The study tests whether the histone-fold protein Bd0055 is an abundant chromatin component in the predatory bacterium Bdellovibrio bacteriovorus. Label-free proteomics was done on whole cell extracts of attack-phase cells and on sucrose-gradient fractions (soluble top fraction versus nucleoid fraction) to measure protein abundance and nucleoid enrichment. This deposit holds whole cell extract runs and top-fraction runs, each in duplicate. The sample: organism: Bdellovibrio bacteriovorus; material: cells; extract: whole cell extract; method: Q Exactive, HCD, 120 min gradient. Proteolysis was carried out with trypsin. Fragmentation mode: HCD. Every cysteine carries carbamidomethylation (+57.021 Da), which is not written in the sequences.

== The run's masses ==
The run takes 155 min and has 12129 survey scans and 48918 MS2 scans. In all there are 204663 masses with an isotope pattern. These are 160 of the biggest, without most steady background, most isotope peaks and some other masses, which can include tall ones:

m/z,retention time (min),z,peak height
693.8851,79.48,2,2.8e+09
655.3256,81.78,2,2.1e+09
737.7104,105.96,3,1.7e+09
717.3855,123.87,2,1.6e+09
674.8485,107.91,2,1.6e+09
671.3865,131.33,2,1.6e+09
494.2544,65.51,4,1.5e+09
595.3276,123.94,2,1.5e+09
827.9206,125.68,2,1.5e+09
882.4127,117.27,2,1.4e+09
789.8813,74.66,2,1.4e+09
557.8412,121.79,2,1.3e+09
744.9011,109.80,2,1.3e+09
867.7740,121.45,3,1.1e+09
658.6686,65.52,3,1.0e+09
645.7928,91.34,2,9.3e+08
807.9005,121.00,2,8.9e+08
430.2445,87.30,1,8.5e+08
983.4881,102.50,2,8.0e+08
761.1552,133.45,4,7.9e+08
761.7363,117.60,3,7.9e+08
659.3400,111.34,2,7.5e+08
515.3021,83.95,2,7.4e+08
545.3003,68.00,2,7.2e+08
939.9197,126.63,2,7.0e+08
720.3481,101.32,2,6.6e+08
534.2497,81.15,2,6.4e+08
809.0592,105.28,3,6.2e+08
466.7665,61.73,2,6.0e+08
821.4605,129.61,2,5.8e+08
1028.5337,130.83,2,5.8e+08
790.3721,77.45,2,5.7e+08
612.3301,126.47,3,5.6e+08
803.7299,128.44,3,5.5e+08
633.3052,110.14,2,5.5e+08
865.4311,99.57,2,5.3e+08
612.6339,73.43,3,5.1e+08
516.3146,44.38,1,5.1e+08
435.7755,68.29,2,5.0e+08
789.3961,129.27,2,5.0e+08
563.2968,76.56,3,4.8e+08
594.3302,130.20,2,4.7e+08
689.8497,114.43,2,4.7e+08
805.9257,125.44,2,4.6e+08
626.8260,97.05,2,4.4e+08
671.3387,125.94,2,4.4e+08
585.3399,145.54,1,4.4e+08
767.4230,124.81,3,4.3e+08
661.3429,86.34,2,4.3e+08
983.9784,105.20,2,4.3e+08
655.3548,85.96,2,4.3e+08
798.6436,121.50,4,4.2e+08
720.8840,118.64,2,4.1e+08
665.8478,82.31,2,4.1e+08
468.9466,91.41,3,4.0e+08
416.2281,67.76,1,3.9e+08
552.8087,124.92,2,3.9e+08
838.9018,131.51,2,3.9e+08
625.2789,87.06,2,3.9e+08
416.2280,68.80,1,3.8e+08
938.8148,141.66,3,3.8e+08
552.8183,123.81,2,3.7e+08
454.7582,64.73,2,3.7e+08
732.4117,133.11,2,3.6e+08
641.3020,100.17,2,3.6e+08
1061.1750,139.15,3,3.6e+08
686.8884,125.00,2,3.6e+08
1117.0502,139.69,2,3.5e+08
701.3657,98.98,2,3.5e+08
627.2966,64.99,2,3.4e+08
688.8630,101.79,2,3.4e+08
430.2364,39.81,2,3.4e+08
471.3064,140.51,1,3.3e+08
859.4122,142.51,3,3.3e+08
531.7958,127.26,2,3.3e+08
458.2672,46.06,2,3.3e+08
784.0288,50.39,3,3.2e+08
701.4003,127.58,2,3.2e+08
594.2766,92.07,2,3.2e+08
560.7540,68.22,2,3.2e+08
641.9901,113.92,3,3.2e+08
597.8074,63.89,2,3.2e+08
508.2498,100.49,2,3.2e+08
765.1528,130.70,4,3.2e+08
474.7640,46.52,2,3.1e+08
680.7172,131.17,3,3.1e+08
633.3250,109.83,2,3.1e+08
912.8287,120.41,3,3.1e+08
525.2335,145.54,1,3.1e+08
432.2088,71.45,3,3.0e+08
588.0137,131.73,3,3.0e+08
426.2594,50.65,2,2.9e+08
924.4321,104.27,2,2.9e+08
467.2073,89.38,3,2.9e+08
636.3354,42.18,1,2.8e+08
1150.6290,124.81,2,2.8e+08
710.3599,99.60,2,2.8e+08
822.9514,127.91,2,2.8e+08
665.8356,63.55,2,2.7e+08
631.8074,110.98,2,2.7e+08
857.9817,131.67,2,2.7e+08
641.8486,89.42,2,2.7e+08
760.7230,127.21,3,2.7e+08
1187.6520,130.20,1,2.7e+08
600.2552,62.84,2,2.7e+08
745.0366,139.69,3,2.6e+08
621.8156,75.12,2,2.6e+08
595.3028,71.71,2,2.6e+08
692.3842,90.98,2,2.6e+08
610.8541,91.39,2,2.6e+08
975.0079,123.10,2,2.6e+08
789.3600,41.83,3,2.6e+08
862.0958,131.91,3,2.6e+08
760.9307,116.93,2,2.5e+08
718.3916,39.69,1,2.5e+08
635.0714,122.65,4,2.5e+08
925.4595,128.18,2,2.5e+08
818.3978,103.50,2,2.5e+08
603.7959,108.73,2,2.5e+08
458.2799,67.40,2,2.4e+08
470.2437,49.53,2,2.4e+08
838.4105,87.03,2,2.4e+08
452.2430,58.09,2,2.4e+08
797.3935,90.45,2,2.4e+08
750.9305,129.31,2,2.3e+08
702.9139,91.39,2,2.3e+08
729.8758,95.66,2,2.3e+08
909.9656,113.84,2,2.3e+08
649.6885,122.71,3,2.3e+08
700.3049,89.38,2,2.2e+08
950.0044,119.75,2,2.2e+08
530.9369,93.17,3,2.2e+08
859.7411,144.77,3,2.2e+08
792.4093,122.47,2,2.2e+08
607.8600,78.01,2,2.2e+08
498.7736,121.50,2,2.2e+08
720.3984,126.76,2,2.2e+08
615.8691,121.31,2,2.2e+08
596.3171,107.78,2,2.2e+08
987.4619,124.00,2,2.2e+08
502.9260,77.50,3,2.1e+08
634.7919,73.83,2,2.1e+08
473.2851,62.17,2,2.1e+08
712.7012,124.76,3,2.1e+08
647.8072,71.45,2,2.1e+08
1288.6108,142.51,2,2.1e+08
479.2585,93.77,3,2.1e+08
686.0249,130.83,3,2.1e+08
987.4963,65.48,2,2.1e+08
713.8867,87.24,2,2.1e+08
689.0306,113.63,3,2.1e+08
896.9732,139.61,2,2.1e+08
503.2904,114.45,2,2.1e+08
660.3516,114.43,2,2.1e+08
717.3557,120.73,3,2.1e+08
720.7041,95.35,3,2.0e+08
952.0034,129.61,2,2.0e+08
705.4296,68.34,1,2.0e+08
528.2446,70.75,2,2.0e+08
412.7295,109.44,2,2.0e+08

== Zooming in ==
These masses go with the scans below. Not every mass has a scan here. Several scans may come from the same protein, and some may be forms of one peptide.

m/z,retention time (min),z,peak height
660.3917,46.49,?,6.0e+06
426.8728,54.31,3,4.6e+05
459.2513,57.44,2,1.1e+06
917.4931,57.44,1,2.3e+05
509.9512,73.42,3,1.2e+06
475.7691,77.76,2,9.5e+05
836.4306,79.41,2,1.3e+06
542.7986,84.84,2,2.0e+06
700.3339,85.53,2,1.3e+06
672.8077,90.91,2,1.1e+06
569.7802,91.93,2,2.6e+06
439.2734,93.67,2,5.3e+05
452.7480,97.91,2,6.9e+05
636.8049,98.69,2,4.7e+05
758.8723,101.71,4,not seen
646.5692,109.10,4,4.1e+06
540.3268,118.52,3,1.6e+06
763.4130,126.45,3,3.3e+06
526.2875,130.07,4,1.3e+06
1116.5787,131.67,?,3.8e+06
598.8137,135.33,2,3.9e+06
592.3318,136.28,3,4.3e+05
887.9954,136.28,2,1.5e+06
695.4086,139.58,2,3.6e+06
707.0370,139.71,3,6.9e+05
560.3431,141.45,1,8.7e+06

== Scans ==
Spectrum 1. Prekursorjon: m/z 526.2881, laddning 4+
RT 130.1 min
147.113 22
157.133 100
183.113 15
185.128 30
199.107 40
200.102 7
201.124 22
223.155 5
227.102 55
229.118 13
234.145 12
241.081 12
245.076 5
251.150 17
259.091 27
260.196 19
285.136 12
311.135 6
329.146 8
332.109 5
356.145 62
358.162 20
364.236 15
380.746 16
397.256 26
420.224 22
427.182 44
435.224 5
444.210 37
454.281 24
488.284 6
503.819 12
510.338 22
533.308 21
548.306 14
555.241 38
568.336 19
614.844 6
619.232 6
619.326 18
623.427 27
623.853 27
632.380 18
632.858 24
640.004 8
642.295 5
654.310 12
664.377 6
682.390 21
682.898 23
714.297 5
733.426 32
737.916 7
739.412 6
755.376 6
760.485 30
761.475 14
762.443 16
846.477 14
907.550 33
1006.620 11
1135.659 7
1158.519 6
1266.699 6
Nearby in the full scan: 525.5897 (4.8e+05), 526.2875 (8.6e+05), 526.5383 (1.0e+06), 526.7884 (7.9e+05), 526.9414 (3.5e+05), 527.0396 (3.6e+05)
Peak labels: 147.113 (y1+), 260.196 (y2+), 397.256 (y3+), 510.338 (y4+), 623.427 (y5+), 760.485 (y6+), 380.746 (y6++), 907.550 (y7+), 454.281 (y7++), 1006.620 (y8+), 503.819 (y8++), 1135.659 (y9+), 568.336 (y9++), 632.858 (y10++), 682.390 (y11++), 640.004 (y16+++), 185.128 (b2+), 623.853 (y10-H2O++), 737.916 (y12-NH3++), 157.133 (a2+), 311.135 (internal EAQ-H2O), 329.146 (internal EAQ), 356.145 (internal PEE), 358.162 (internal VEE), 364.236 (internal HIL), 427.182 (internal PEEA), 555.241 (internal PEEAQ), 654.310 (internal PEEAQV), 682.898 (y11++ iso1)
Possible sequences:
1. ALPEEAQVEEVFHILHLK, 99%
Protein: 5-formyltetrahydrofolate cyclo-ligase (Bd1186, Q6MNQ4)

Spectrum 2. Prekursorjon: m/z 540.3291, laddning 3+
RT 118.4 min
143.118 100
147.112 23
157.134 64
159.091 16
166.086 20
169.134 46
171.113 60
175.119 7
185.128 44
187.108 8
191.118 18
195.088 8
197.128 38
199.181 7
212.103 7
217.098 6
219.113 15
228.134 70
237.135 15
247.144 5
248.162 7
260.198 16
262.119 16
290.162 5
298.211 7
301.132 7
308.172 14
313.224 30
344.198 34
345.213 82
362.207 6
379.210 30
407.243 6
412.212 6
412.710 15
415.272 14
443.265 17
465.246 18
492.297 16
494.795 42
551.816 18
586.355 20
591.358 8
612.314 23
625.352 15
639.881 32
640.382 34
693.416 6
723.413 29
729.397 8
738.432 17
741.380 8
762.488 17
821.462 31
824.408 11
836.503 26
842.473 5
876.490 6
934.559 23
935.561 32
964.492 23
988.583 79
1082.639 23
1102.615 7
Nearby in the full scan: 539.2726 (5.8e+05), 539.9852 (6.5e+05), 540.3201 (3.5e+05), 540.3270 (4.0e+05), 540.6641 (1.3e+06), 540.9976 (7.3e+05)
Peak labels: 147.112 (y1+), 248.162 (y2+), 345.213 (y3+), 586.355 (y6+), 723.413 (y7+), 362.207 (y7++), 836.503 (y8+), 935.561 (y9+), 1082.639 (y10+), 591.358 (y11++), 639.881 (y12++), 171.113 (b2+), 228.134 (b3+), 143.118 (a2+), 308.172 (internal LHG), 344.198 (internal PVF), 379.210 (internal LHGA), 407.243 (internal VLHG), 443.265 (internal PVFV), 640.382 (y12++ iso1)
Possible sequences:
1. AVGIPVFVLHGAIPTK, 99%
Protein: Putative helicase/SNF2 family domain protein (Bd1666, Q6MMG5)

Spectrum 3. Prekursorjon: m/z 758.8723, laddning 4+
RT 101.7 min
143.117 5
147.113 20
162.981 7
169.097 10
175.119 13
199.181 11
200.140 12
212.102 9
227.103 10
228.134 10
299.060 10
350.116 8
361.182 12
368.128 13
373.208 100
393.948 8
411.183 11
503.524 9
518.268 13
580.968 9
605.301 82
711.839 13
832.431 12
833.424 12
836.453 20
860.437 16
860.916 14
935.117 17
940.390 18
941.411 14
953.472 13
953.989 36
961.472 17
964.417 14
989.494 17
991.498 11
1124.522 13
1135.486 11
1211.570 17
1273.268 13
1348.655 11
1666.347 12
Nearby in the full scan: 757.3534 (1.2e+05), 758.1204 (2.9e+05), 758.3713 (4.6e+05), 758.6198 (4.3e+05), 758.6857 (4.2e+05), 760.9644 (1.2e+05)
Peak labels: 147.113 (y1+), 373.208 (y3+), 860.437 (y15++), 953.472 (y17++), 228.134 (b2+), 940.390 (b10+), 1124.522 (b12+), 1211.570 (b13+), 953.989 (b19-H2O++), 200.140 (a2+)
Possible sequences:
1. VQGGSHDMGAIASVLNLHHQDDAGFVPEK as its M+3 isotope, 85%
2. anything else, 15%
Protein: Putative helicase/SNF2 family domain protein (Bd1666, Q6MMG5)

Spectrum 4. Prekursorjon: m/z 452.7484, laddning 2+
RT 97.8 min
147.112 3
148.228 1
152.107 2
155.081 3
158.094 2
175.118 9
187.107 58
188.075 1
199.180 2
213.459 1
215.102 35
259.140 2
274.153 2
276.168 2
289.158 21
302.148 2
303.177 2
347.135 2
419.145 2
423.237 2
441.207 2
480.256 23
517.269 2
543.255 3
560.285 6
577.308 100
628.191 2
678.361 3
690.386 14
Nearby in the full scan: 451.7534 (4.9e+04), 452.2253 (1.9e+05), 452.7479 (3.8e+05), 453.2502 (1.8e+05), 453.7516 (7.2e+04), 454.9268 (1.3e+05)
Peak labels: 175.118 (y1+), 276.168 (y2+), 423.237 (y3+), 480.256 (y4+), 577.308 (y5+), 289.158 (y5++), 690.386 (y6+), 215.102 (b2+), 158.094 (y1-NH3+), 259.140 (y2-NH3+), 560.285 (y5-NH3+), 187.107 (a2+), 155.081 (internal PG), 302.148 (internal PGF)
Possible sequences:
1. DVLPGFTR, 99%
Protein: ABC-type transporter, periplasmic component (Bd0597, Q6MQ83)

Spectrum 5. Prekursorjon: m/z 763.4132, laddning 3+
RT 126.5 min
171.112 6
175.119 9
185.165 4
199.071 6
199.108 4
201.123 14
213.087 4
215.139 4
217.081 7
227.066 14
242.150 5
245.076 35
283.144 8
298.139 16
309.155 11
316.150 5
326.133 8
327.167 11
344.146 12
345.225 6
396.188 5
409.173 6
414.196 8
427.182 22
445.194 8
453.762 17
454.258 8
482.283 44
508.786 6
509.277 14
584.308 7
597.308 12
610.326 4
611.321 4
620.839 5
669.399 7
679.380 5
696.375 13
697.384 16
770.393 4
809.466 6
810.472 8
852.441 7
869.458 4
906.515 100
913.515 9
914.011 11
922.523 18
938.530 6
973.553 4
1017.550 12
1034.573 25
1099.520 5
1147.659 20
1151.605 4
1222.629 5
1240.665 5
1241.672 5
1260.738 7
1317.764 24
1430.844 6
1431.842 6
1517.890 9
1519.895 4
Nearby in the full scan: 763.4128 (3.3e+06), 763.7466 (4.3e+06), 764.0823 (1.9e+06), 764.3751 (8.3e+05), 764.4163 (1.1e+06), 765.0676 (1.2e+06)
Peak labels: 175.119 (y1+), 345.225 (y3+), 482.283 (y4+), 597.308 (y5+), 696.375 (y6+), 809.466 (y7+), 906.515 (y8+), 453.762 (y8++), 1034.573 (y9+), 1147.659 (y10+), 1260.738 (y11+), 1317.764 (y12+), 1430.844 (y13+), 1517.890 (y14+), 922.523 (y17++), 245.076 (b2+), 344.146 (b3+), 445.194 (b4+), 1017.550 (y9-NH3+), 508.786 (y9-H2O++), 509.277 (y9-NH3++), 913.515 (y17-H2O++), 914.011 (y17-NH3++), 227.066 (b2-H2O+), 326.133 (b3-H2O+), 427.182 (b4-H2O+), 217.081 (a2+), 316.150 (a3+), 171.112 (internal LG), 199.108 (internal TP), 201.123 (internal VT), 242.150 (internal LQ), 309.155 (internal PTQ-H2O), 327.167 (internal PTQ), 414.196 (internal PTQS), 584.308 (internal PTQSLG), 1431.842 (y13+ iso1)
Possible sequences:
1. EDVTPTQSLGLLQPLVDHGIR, 99%
Protein: Putative helicase/SNF2 family domain protein (Bd1666, Q6MMG5)

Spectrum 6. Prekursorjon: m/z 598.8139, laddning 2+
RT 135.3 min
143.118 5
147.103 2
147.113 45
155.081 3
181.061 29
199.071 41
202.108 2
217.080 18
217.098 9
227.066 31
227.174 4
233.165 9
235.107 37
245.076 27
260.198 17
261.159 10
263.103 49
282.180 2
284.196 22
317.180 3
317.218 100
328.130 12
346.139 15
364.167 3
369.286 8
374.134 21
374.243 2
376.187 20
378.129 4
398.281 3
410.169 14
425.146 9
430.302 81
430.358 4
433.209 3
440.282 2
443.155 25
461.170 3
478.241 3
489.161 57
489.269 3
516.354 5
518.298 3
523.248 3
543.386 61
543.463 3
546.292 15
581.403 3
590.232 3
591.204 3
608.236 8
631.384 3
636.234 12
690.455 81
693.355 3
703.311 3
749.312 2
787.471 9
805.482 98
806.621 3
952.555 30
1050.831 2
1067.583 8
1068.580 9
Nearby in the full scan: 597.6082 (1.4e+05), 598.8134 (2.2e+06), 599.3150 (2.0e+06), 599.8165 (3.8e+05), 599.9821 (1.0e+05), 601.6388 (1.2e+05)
Peak labels: 147.113 (y1+), 260.198 (y2+), 317.218 (y3+), 430.302 (y4+), 543.386 (y5+), 690.455 (y6+), 805.482 (y7+), 952.555 (y8+), 1067.583 (y9+), 245.076 (b2+), 787.471 (y7-H2O+), 227.066 (b2-H2O+), 374.134 (b3-H2O+), 489.161 (b4-H2O+), 636.234 (b5-H2O+), 749.312 (b6-H2O+), 217.080 (a2+), 227.174 (internal LL), 233.165 (internal FL-CO), 235.107 (internal DF-CO), 261.159 (internal FL), 263.103 (internal DF), 284.196 (internal LLG), 374.243 (internal FLL), 376.187 (internal DFL), 378.129 (internal DFD), 410.169 (internal FDF), 489.269 (internal DFLL), 1068.580 (y9+ iso1)
Possible sequences:
1. EDFDFLLGLK, 99%
Protein: Putative helicase/SNF2 family domain protein (Bd1666, Q6MMG5)

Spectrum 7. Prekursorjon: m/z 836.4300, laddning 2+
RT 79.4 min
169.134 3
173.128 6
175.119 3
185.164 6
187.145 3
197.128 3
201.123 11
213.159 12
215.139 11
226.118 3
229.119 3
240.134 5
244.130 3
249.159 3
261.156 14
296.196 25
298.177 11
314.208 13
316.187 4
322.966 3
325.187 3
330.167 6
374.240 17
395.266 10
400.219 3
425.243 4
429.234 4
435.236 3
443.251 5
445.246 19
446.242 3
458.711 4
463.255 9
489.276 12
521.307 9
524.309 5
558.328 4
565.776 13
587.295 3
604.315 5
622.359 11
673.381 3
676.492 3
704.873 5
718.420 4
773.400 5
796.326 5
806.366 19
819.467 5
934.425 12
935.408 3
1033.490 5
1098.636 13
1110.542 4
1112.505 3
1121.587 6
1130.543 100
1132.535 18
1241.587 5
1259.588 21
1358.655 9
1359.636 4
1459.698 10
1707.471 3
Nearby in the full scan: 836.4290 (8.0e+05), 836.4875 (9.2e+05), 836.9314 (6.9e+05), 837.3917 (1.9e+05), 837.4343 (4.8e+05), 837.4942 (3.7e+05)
Peak labels: 175.119 (y1+), 489.276 (y4+), 806.366 (y7+), 934.425 (y8+), 1033.490 (y9+), 1130.543 (y10+), 565.776 (y10++), 1259.588 (y11+), 1358.655 (y12+), 1459.698 (y13+), 213.159 (b2+), 314.208 (b3+), 458.711 (y8-H2O++), 1241.587 (y11-H2O+), 296.196 (b3-H2O+), 395.266 (b4-H2O+), 524.309 (b5-H2O+), 185.164 (a2+), 169.134 (internal PV-CO), 173.128 (internal TV-CO), 187.145 (internal LT-CO), 197.128 (internal PV), 201.123 (internal TV), 215.139 (internal LT), 229.119 (internal VE), 325.187 (internal PVQ), 330.167 (internal TVE), 425.243 (internal VEPV), 443.251 (internal LTVE)
Possible sequences:
1. VLTVEPVQSDDTNVR, 99%
Protein: ABC-type transporter, periplasmic component (Bd0597, Q6MQ83)

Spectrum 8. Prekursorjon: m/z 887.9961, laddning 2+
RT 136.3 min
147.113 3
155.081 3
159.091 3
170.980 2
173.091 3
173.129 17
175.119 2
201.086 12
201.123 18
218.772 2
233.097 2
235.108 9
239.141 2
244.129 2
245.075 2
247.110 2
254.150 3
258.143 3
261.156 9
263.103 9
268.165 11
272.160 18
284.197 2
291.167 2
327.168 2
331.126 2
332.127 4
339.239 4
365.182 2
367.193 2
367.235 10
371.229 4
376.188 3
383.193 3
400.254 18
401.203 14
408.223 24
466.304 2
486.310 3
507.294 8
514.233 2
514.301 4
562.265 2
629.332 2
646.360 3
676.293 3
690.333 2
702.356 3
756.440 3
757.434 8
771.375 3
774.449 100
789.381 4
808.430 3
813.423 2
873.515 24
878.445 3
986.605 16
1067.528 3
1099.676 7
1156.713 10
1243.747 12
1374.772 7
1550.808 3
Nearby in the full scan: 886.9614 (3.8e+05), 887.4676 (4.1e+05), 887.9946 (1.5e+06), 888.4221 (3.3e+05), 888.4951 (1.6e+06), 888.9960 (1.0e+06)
Peak labels: 147.113 (y1+), 261.156 (y2+), 408.223 (y3+), 507.294 (y4+), 774.449 (y7+), 873.515 (y8+), 986.605 (y9+), 1099.676 (y10+), 1156.713 (y11+), 1243.747 (y12+), 1374.772 (y13+), 201.123 (b2+), 272.160 (b3+), 401.203 (b4+), 676.293 (b7+), 789.381 (b8+), 244.129 (y2-NH3+), 757.434 (y7-NH3+), 254.150 (b3-H2O+), 383.193 (b4-H2O+), 514.233 (b5-H2O+), 771.375 (b8-H2O+), 173.129 (a2+), 155.081 (internal PG), 173.091 (internal AE-CO), 201.086 (internal AE), 258.143 (internal SGL), 268.165 (internal PGL), 284.197 (internal GLL), 332.127 (internal AEM), 367.235 (internal LVPG), 371.229 (internal SGLL), 514.301 (internal PGLVF)
Possible sequences:
1. SLAEMSGLLVPGLVFNK, 99%
Protein: 5-formyltetrahydrofolate cyclo-ligase (Bd1186, Q6MNQ4)

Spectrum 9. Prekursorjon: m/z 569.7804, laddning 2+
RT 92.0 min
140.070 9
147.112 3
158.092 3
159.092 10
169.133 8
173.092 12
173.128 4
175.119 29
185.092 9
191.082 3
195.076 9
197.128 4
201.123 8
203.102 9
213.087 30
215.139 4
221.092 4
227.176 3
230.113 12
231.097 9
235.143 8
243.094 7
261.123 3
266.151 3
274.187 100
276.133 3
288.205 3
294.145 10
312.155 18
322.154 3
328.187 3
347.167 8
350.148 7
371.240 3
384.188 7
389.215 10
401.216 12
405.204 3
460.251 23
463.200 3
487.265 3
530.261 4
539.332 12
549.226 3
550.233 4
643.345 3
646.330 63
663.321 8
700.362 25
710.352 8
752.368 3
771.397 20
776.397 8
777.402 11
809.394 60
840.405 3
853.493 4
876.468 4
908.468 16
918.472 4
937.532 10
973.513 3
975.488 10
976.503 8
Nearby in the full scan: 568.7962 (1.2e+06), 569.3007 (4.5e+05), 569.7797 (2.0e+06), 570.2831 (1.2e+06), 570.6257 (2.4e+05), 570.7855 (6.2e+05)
Peak labels: 175.119 (y1+), 274.187 (y2+), 389.215 (y3+), 460.251 (y4+), 646.330 (y5+), 809.394 (y6+), 405.204 (y6++), 908.468 (y7+), 231.097 (b2+), 158.092 (y1-NH3+), 213.087 (b2-H2O+), 312.155 (b3-H2O+), 203.102 (a2+), 173.128 (internal TV-CO), 201.123 (internal TV), 322.154 (internal YW-CO), 350.148 (internal YW), 159.092 (imm W)
Possible sequences:
1. ETVYWADVR, 99%
Protein: Putative helicase/SNF2 family domain protein (Bd1666, Q6MMG5)

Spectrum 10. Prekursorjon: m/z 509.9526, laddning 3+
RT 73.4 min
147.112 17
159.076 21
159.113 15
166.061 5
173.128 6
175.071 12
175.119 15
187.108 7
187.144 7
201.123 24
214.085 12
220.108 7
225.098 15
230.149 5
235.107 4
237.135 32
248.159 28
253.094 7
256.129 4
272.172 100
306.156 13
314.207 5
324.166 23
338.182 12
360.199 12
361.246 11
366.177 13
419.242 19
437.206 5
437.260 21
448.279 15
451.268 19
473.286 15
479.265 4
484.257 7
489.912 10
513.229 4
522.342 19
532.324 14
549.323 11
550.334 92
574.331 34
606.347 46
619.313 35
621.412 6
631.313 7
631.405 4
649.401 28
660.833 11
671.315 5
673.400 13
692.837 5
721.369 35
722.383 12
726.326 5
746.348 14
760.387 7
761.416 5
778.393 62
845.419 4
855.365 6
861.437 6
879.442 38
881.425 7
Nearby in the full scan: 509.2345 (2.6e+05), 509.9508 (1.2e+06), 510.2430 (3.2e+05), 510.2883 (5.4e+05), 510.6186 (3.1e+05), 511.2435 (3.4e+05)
Peak labels: 147.112 (y1+), 248.159 (y2+), 361.246 (y3+), 448.279 (y4+), 549.323 (y5+), 606.347 (y6+), 721.369 (y7+), 778.393 (y8+), 879.442 (y9+), 237.135 (b2+), 324.166 (b3+), 550.334 (b5+), 649.401 (b6+), 230.149 (y2-H2O+), 760.387 (y8-H2O+), 861.437 (y9-H2O+), 306.156 (b3-H2O+), 419.242 (b4-H2O+), 532.324 (b5-H2O+), 522.342 (a5+), 621.412 (a6+), 159.076 (internal TG), 173.128 (internal SL-CO), 201.123 (internal SL), 225.098 (internal HS), 314.207 (internal SLL), 338.182 (internal HSL), 451.268 (internal HSLL)
Possible sequences:
1. VHSLLVTGDGTSLTK, 99%
Protein: Putative helicase/SNF2 family domain protein (Bd1666, Q6MMG5)

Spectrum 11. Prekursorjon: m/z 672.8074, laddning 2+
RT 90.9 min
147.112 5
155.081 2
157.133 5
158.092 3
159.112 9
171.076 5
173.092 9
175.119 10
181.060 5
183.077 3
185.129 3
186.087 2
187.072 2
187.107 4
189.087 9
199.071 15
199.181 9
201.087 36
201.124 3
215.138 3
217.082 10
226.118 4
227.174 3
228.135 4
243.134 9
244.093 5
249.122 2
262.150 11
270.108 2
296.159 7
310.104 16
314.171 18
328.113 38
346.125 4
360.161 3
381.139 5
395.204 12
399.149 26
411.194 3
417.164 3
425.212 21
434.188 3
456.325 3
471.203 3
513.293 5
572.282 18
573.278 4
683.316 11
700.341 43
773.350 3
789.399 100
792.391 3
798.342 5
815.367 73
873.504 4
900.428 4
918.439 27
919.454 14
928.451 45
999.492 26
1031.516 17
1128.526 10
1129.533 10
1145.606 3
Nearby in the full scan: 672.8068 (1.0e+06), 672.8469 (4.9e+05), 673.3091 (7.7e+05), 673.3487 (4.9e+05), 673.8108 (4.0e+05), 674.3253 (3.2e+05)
Peak labels: 175.119 (y1+), 262.150 (y2+), 425.212 (y3+), 572.282 (y4+), 700.341 (y5+), 815.367 (y6+), 928.451 (y7+), 999.492 (y8+), 1128.526 (y9+), 217.082 (b2+), 346.125 (b3+), 417.164 (b4+), 158.092 (y1-NH3+), 683.316 (y5-NH3+), 798.342 (y6-NH3+), 199.071 (b2-H2O+), 328.113 (b3-H2O+), 399.149 (b4-H2O+), 189.087 (a2+), 157.133 (internal AL-CO), 173.092 (internal EA-CO), 183.077 (internal EA-H2O), 185.129 (internal AL), 201.087 (internal EA), 244.093 (internal DQ), 296.159 (internal EAL-H2O), 314.171 (internal EAL), 1129.533 (y9+ iso1)
Possible sequences:
1. ESEALDQFYSR, 99%
Protein: Putative helicase/SNF2 family domain protein (Bd1666, Q6MMG5)

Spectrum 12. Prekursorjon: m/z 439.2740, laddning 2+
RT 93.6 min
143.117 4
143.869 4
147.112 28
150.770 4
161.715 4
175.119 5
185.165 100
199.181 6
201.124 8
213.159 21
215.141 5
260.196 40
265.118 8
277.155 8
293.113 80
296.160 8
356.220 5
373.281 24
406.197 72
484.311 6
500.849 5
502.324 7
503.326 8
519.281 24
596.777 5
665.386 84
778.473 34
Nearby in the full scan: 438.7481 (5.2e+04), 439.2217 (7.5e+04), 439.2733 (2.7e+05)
Peak labels: 147.112 (y1+), 260.196 (y2+), 373.281 (y3+), 502.324 (y4+), 665.386 (y5+), 778.473 (y6+), 213.159 (b2+), 484.311 (y4-H2O+), 185.165 (a2+), 265.118 (internal YE-CO), 277.155 (internal LY), 293.113 (internal YE), 356.220 (internal EIL), 406.197 (internal LYE), 519.281 (internal LYEI)
Possible sequences:
1. VLYEILK, 99%
Protein: Putative helicase/SNF2 family domain protein (Bd1666, Q6MMG5)

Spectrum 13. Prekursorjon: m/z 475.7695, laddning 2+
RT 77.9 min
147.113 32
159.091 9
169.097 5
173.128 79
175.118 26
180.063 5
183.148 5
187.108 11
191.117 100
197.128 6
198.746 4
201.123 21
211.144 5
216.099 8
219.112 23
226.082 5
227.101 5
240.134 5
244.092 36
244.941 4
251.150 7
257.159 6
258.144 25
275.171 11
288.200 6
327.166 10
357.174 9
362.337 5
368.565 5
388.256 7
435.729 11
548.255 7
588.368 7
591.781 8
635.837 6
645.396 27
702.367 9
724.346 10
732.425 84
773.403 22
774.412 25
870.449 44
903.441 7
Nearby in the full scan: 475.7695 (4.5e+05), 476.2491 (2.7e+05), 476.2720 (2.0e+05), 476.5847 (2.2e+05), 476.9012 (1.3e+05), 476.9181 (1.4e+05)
Peak labels: 147.113 (y1+), 275.171 (y2+), 388.256 (y3+), 588.368 (y5+), 645.396 (y6+), 732.425 (y7+), 219.112 (b2+), 257.159 (y2-H2O+), 258.144 (y2-NH3+), 191.117 (a2+), 173.128 (internal LS-CO), 201.123 (internal LS)
Possible sequences:
1. AFSGLSLQK, 99%
Protein: Putative helicase/SNF2 family domain protein (Bd1666, Q6MMG5)

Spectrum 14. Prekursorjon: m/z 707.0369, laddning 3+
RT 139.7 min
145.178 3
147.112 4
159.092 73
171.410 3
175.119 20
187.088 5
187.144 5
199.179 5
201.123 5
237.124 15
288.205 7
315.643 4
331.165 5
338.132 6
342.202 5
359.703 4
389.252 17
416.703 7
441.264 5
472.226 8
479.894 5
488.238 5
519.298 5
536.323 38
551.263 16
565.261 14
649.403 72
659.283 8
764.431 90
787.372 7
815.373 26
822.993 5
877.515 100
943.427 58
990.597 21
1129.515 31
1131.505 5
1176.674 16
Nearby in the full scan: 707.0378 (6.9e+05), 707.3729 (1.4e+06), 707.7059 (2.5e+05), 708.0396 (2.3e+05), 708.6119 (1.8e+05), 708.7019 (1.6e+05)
Peak labels: 175.119 (y1+), 288.205 (y2+), 389.252 (y3+), 536.323 (y4+), 649.403 (y5+), 764.431 (y6+), 877.515 (y7+), 990.597 (y8+), 1176.674 (y9+), 659.283 (b5+), 815.373 (b7+), 943.427 (b8+), 472.226 (b8++), 1129.515 (b9+), 565.261 (b9++), 519.298 (y4-NH3+), 237.124 (a2+), 787.372 (a7+), 342.202 (internal LLD), 159.092 (imm W)
Possible sequences:
1. TYQHEGVQWLLDLFTLR, 99%
Protein: Putative helicase/SNF2 family domain protein (Bd1666, Q6MMG5)

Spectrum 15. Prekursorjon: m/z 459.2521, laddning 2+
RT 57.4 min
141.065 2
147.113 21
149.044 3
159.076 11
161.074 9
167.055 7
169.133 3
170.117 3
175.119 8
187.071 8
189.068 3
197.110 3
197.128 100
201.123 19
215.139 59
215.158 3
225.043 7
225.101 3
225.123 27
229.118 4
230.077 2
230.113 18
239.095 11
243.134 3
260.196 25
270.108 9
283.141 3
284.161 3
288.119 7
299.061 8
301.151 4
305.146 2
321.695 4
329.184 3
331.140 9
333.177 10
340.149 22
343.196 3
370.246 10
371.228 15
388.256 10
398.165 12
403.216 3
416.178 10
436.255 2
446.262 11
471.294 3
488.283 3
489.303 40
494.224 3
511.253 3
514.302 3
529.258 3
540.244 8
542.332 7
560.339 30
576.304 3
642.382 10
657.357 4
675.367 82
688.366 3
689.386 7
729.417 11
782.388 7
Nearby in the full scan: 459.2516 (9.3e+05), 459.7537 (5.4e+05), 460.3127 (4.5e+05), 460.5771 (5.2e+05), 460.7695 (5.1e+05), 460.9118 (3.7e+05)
Peak labels: 147.113 (y1+), 260.196 (y2+), 388.256 (y3+), 489.303 (y4+), 560.339 (y5+), 675.367 (y6+), 243.134 (b2+), 370.246 (y3-H2O+), 371.228 (y3-NH3+), 471.294 (y4-H2O+), 542.332 (y5-H2O+), 657.357 (y6-H2O+), 329.184 (y6-H2O++), 225.123 (b2-H2O+), 340.149 (b3-H2O+), 215.139 (a2+), 159.076 (internal DA-CO), 187.071 (internal DA), 201.123 (internal ID-CO), 229.118 (internal ID), 230.113 (internal TQ), 270.108 (internal DAT-H2O), 283.141 (internal ATQ-H2O), 288.119 (internal DAT), 301.151 (internal ATQ), 343.196 (internal TQL), 416.178 (internal DATQ)
Possible sequences:
1. EIDATQLK, 99%
Protein: Putative helicase/SNF2 family domain protein (Bd1666, Q6MMG5)

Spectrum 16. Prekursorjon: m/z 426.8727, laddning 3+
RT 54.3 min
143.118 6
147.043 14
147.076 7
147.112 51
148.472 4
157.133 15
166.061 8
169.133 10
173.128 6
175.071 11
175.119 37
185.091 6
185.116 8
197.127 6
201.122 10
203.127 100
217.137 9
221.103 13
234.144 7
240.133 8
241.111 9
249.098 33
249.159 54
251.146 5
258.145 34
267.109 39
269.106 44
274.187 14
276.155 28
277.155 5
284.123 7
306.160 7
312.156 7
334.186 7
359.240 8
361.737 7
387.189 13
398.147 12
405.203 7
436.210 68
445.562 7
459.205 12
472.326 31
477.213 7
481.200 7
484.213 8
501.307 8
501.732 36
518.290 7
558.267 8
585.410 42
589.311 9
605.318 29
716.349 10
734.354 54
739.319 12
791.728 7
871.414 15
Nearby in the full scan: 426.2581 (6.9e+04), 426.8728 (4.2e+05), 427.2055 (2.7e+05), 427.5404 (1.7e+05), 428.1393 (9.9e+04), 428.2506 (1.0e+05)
Peak labels: 147.112 (y1+), 276.155 (y2+), 405.203 (y3+), 518.290 (y4+), 605.318 (y5+), 734.354 (y6+), 871.414 (y7+), 436.210 (y7++), 501.732 (y8++), 558.267 (y9++), 277.155 (b2+), 258.145 (y2-H2O+), 387.189 (y3-H2O+), 716.349 (y6-H2O+), 249.159 (a2+), 398.147 (internal MHE)
Possible sequences:
1. YIMHESLEEK, 99%
Protein: Putative helicase/SNF2 family domain protein (Bd1666, Q6MMG5)

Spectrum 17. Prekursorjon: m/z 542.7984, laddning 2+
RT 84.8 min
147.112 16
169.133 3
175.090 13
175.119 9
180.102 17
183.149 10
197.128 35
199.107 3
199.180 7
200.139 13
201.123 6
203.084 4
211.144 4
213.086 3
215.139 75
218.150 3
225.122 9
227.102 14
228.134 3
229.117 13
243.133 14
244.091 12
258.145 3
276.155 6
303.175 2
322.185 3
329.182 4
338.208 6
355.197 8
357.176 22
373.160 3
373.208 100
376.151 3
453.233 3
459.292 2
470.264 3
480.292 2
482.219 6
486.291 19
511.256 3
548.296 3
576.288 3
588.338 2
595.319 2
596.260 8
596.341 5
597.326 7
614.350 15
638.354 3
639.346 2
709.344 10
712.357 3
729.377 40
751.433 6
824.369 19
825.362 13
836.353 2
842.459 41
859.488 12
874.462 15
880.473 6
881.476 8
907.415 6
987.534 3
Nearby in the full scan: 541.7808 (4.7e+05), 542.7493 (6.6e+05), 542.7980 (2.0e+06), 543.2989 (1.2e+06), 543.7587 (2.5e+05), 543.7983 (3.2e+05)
Peak labels: 147.112 (y1+), 276.155 (y2+), 373.208 (y3+), 486.291 (y4+), 614.350 (y5+), 729.377 (y6+), 842.459 (y7+), 243.133 (b2+), 258.145 (y2-H2O+), 355.197 (y3-H2O+), 596.341 (y5-H2O+), 597.326 (y5-NH3+), 225.122 (b2-H2O+), 338.208 (b3-H2O+), 453.233 (b4-H2O+), 215.139 (a2+), 183.149 (internal LP-CO), 199.107 (internal PE-CO), 201.123 (internal LD-CO), 211.144 (internal LP), 227.102 (internal PE), 229.117 (internal LD), 244.091 (internal DQ), 357.176 (internal LDQ)
Possible sequences:
1. EILDQLPEK, 99%
Protein: Putative helicase/SNF2 family domain protein (Bd1666, Q6MMG5)

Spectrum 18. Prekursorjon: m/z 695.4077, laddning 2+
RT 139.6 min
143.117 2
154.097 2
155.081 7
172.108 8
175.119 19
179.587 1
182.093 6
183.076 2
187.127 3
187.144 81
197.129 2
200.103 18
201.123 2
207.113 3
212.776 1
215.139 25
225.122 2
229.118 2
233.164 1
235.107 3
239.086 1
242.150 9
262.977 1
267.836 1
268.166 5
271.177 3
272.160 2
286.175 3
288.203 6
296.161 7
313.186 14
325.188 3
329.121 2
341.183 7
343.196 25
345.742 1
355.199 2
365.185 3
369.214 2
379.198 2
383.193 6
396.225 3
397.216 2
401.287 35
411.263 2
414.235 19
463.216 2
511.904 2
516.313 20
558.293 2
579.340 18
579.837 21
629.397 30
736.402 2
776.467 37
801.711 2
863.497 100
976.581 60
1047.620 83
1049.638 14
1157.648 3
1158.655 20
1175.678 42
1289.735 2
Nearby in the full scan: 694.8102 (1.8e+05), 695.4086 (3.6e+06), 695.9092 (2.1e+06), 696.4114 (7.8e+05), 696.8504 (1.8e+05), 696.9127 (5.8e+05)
Peak labels: 175.119 (y1+), 288.203 (y2+), 401.287 (y3+), 516.313 (y4+), 629.397 (y5+), 776.467 (y6+), 863.497 (y7+), 976.581 (y8+), 1047.620 (y9+), 1175.678 (y10+), 215.139 (b2+), 343.196 (b3+), 414.235 (b4+), 271.177 (y2-NH3+), 1158.655 (y10-NH3+), 579.340 (y10-H2O++), 197.129 (b2-H2O+), 325.188 (b3-H2O+), 396.225 (b4-H2O+), 187.144 (a2+), 172.108 (internal QA-CO), 200.103 (internal QA), 201.123 (internal LS), 207.113 (internal SF-CO), 229.118 (internal LD), 235.107 (internal SF), 242.150 (internal LQ), 272.160 (internal ALS), 313.186 (internal LQA), 463.216 (internal SFLD), 579.837 (y10-H2O++ iso1)
Possible sequences:
1. TLQALSFLDLLR, 99%
Protein: Putative helicase/SNF2 family domain protein (Bd1666, Q6MMG5)

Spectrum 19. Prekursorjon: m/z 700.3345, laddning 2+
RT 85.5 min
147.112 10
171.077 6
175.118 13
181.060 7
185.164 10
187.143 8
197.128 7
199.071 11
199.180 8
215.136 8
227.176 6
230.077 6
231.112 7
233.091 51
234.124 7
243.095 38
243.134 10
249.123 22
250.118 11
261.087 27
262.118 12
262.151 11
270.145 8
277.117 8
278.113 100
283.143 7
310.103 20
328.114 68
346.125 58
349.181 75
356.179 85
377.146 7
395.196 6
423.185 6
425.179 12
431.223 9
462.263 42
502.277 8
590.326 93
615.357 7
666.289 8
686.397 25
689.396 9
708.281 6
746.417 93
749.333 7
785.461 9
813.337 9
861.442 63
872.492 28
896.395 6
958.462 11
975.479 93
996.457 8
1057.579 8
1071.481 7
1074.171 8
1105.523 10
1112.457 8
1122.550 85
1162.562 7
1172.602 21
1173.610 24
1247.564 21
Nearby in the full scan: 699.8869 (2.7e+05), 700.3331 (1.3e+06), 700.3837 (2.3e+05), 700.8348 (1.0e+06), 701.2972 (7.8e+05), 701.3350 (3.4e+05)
Peak labels: 175.118 (y1+), 262.151 (y2+), 349.181 (y3+), 462.263 (y4+), 590.326 (y5+), 689.396 (y6+), 746.417 (y7+), 861.442 (y8+), 431.223 (y8++), 975.479 (y9+), 1122.550 (y10+), 278.113 (b2+), 425.179 (b3+), 958.462 (y9-NH3+), 1105.523 (y10-NH3+), 261.087 (b2-NH3+), 250.118 (a2+), 230.077 (internal ND), 234.124 (internal NF-CO), 262.118 (internal NF), 377.146 (internal FND)
Possible sequences:
1. YNFNDGVQISSR, 99%
Protein: Putative helicase/SNF2 family domain protein (Bd1666, Q6MMG5)
Looks chimeric with: IIDNASVAIAAANR (2+, m/z 699.88): 227.176 (b2+), 615.357 (y6+), 686.397 (y7+), 785.461 (y8+), 872.492 (y9+), 1172.602 (y12+)

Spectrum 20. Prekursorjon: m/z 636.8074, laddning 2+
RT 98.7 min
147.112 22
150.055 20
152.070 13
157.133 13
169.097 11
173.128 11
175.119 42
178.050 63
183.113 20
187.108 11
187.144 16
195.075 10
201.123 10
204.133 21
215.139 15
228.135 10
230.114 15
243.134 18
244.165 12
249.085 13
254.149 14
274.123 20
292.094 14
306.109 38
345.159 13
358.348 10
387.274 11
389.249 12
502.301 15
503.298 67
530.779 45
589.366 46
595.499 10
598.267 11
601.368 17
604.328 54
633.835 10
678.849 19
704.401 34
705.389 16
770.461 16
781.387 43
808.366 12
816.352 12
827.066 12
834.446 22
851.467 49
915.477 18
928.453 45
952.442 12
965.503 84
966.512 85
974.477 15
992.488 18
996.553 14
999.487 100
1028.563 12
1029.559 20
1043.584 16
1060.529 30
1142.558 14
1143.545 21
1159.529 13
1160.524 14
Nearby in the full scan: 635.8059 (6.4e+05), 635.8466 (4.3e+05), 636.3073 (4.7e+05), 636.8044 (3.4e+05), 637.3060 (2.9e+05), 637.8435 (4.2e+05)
Peak labels: 175.119 (y1+), 503.298 (y5+), 781.387 (y7+), 928.453 (y8+), 999.487 (y9+), 1159.529 (y10+), 274.123 (b2+), 345.159 (b3+), 228.135 (internal GLG), 1160.524 (y10+ iso1)
Possible sequences:
1. ICAFYDGLGTR, 99%
Protein: Putative helicase/SNF2 family domain protein (Bd1666, Q6MMG5)

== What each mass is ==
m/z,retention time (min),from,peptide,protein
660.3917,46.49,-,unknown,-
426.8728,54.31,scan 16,YIMHESLEEK,Putative helicase/SNF2 family domain protein (Q6MMG5)
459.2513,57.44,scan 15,EIDATQLK,Putative helicase/SNF2 family domain protein (Q6MMG5)
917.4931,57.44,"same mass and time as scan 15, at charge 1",EIDATQLK,Putative helicase/SNF2 family domain protein (Q6MMG5)
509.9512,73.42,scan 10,VHSLLVTGDGTSLTK,Putative helicase/SNF2 family domain protein (Q6MMG5)
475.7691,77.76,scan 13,AFSGLSLQK,Putative helicase/SNF2 family domain protein (Q6MMG5)
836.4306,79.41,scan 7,VLTVEPVQSDDTNVR,"ABC-type transporter, periplasmic component (Q6MQ83)"
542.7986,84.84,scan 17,EILDQLPEK,Putative helicase/SNF2 family domain protein (Q6MMG5)
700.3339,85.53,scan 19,YNFNDGVQISSR,Putative helicase/SNF2 family domain protein (Q6MMG5)
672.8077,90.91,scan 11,ESEALDQFYSR,Putative helicase/SNF2 family domain protein (Q6MMG5)
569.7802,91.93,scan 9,ETVYWADVR,Putative helicase/SNF2 family domain protein (Q6MMG5)
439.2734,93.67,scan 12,VLYEILK,Putative helicase/SNF2 family domain protein (Q6MMG5)
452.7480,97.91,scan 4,DVLPGFTR,"ABC-type transporter, periplasmic component (Q6MQ83)"
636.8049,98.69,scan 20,ICAFYDGLGTR,Putative helicase/SNF2 family domain protein (Q6MMG5)
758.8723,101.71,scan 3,VQGGSHDMGAIASVLNLHHQDDAGFVPEK as its M+3 isotope,Putative helicase/SNF2 family domain protein (Q6MMG5)
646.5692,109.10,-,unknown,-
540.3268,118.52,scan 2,AVGIPVFVLHGAIPTK,Putative helicase/SNF2 family domain protein (Q6MMG5)
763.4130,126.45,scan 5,EDVTPTQSLGLLQPLVDHGIR,Putative helicase/SNF2 family domain protein (Q6MMG5)
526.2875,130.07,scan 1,ALPEEAQVEEVFHILHLK,5-formyltetrahydrofolate cyclo-ligase (Q6MNQ4)
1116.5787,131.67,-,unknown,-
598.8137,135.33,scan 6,EDFDFLLGLK,Putative helicase/SNF2 family domain protein (Q6MMG5)
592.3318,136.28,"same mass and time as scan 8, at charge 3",SLAEMSGLLVPGLVFNK,5-formyltetrahydrofolate cyclo-ligase (Q6MNQ4)
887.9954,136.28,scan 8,SLAEMSGLLVPGLVFNK,5-formyltetrahydrofolate cyclo-ligase (Q6MNQ4)
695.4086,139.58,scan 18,TLQALSFLDLLR,Putative helicase/SNF2 family domain protein (Q6MMG5)
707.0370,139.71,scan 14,TYQHEGVQWLLDLFTLR,Putative helicase/SNF2 family domain protein (Q6MMG5)
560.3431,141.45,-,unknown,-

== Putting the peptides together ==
- Scans 1 and 8: 2 peptides of 5-formyltetrahydrofolate cyclo-ligase (Bd1186, Q6MNQ4). These scans cover residues 56-73 and 110-126 of its 189 residues.
- Scans 2, 3, 5, 6, 9, 10, 11, 12, 13, 14, 15, 16, 17, 18, 19 and 20: 16 peptides of Putative helicase/SNF2 family domain protein (Bd1666, Q6MMG5). These scans cover residues 2-10, 219-227, 238-249, 393-403, 440-468, 565-579, 631-637, 683-703, 749-756, 837-847, 863-879, 893-904, 1075-1083, 1192-1207, 1277-1286 and 1321-1330 of its 1330 residues.
- Scans 4 and 7: 2 peptides of ABC-type transporter, periplasmic component (Bd0597, Q6MQ83). These scans cover residues 89-96 and 148-162 of its 246 residues.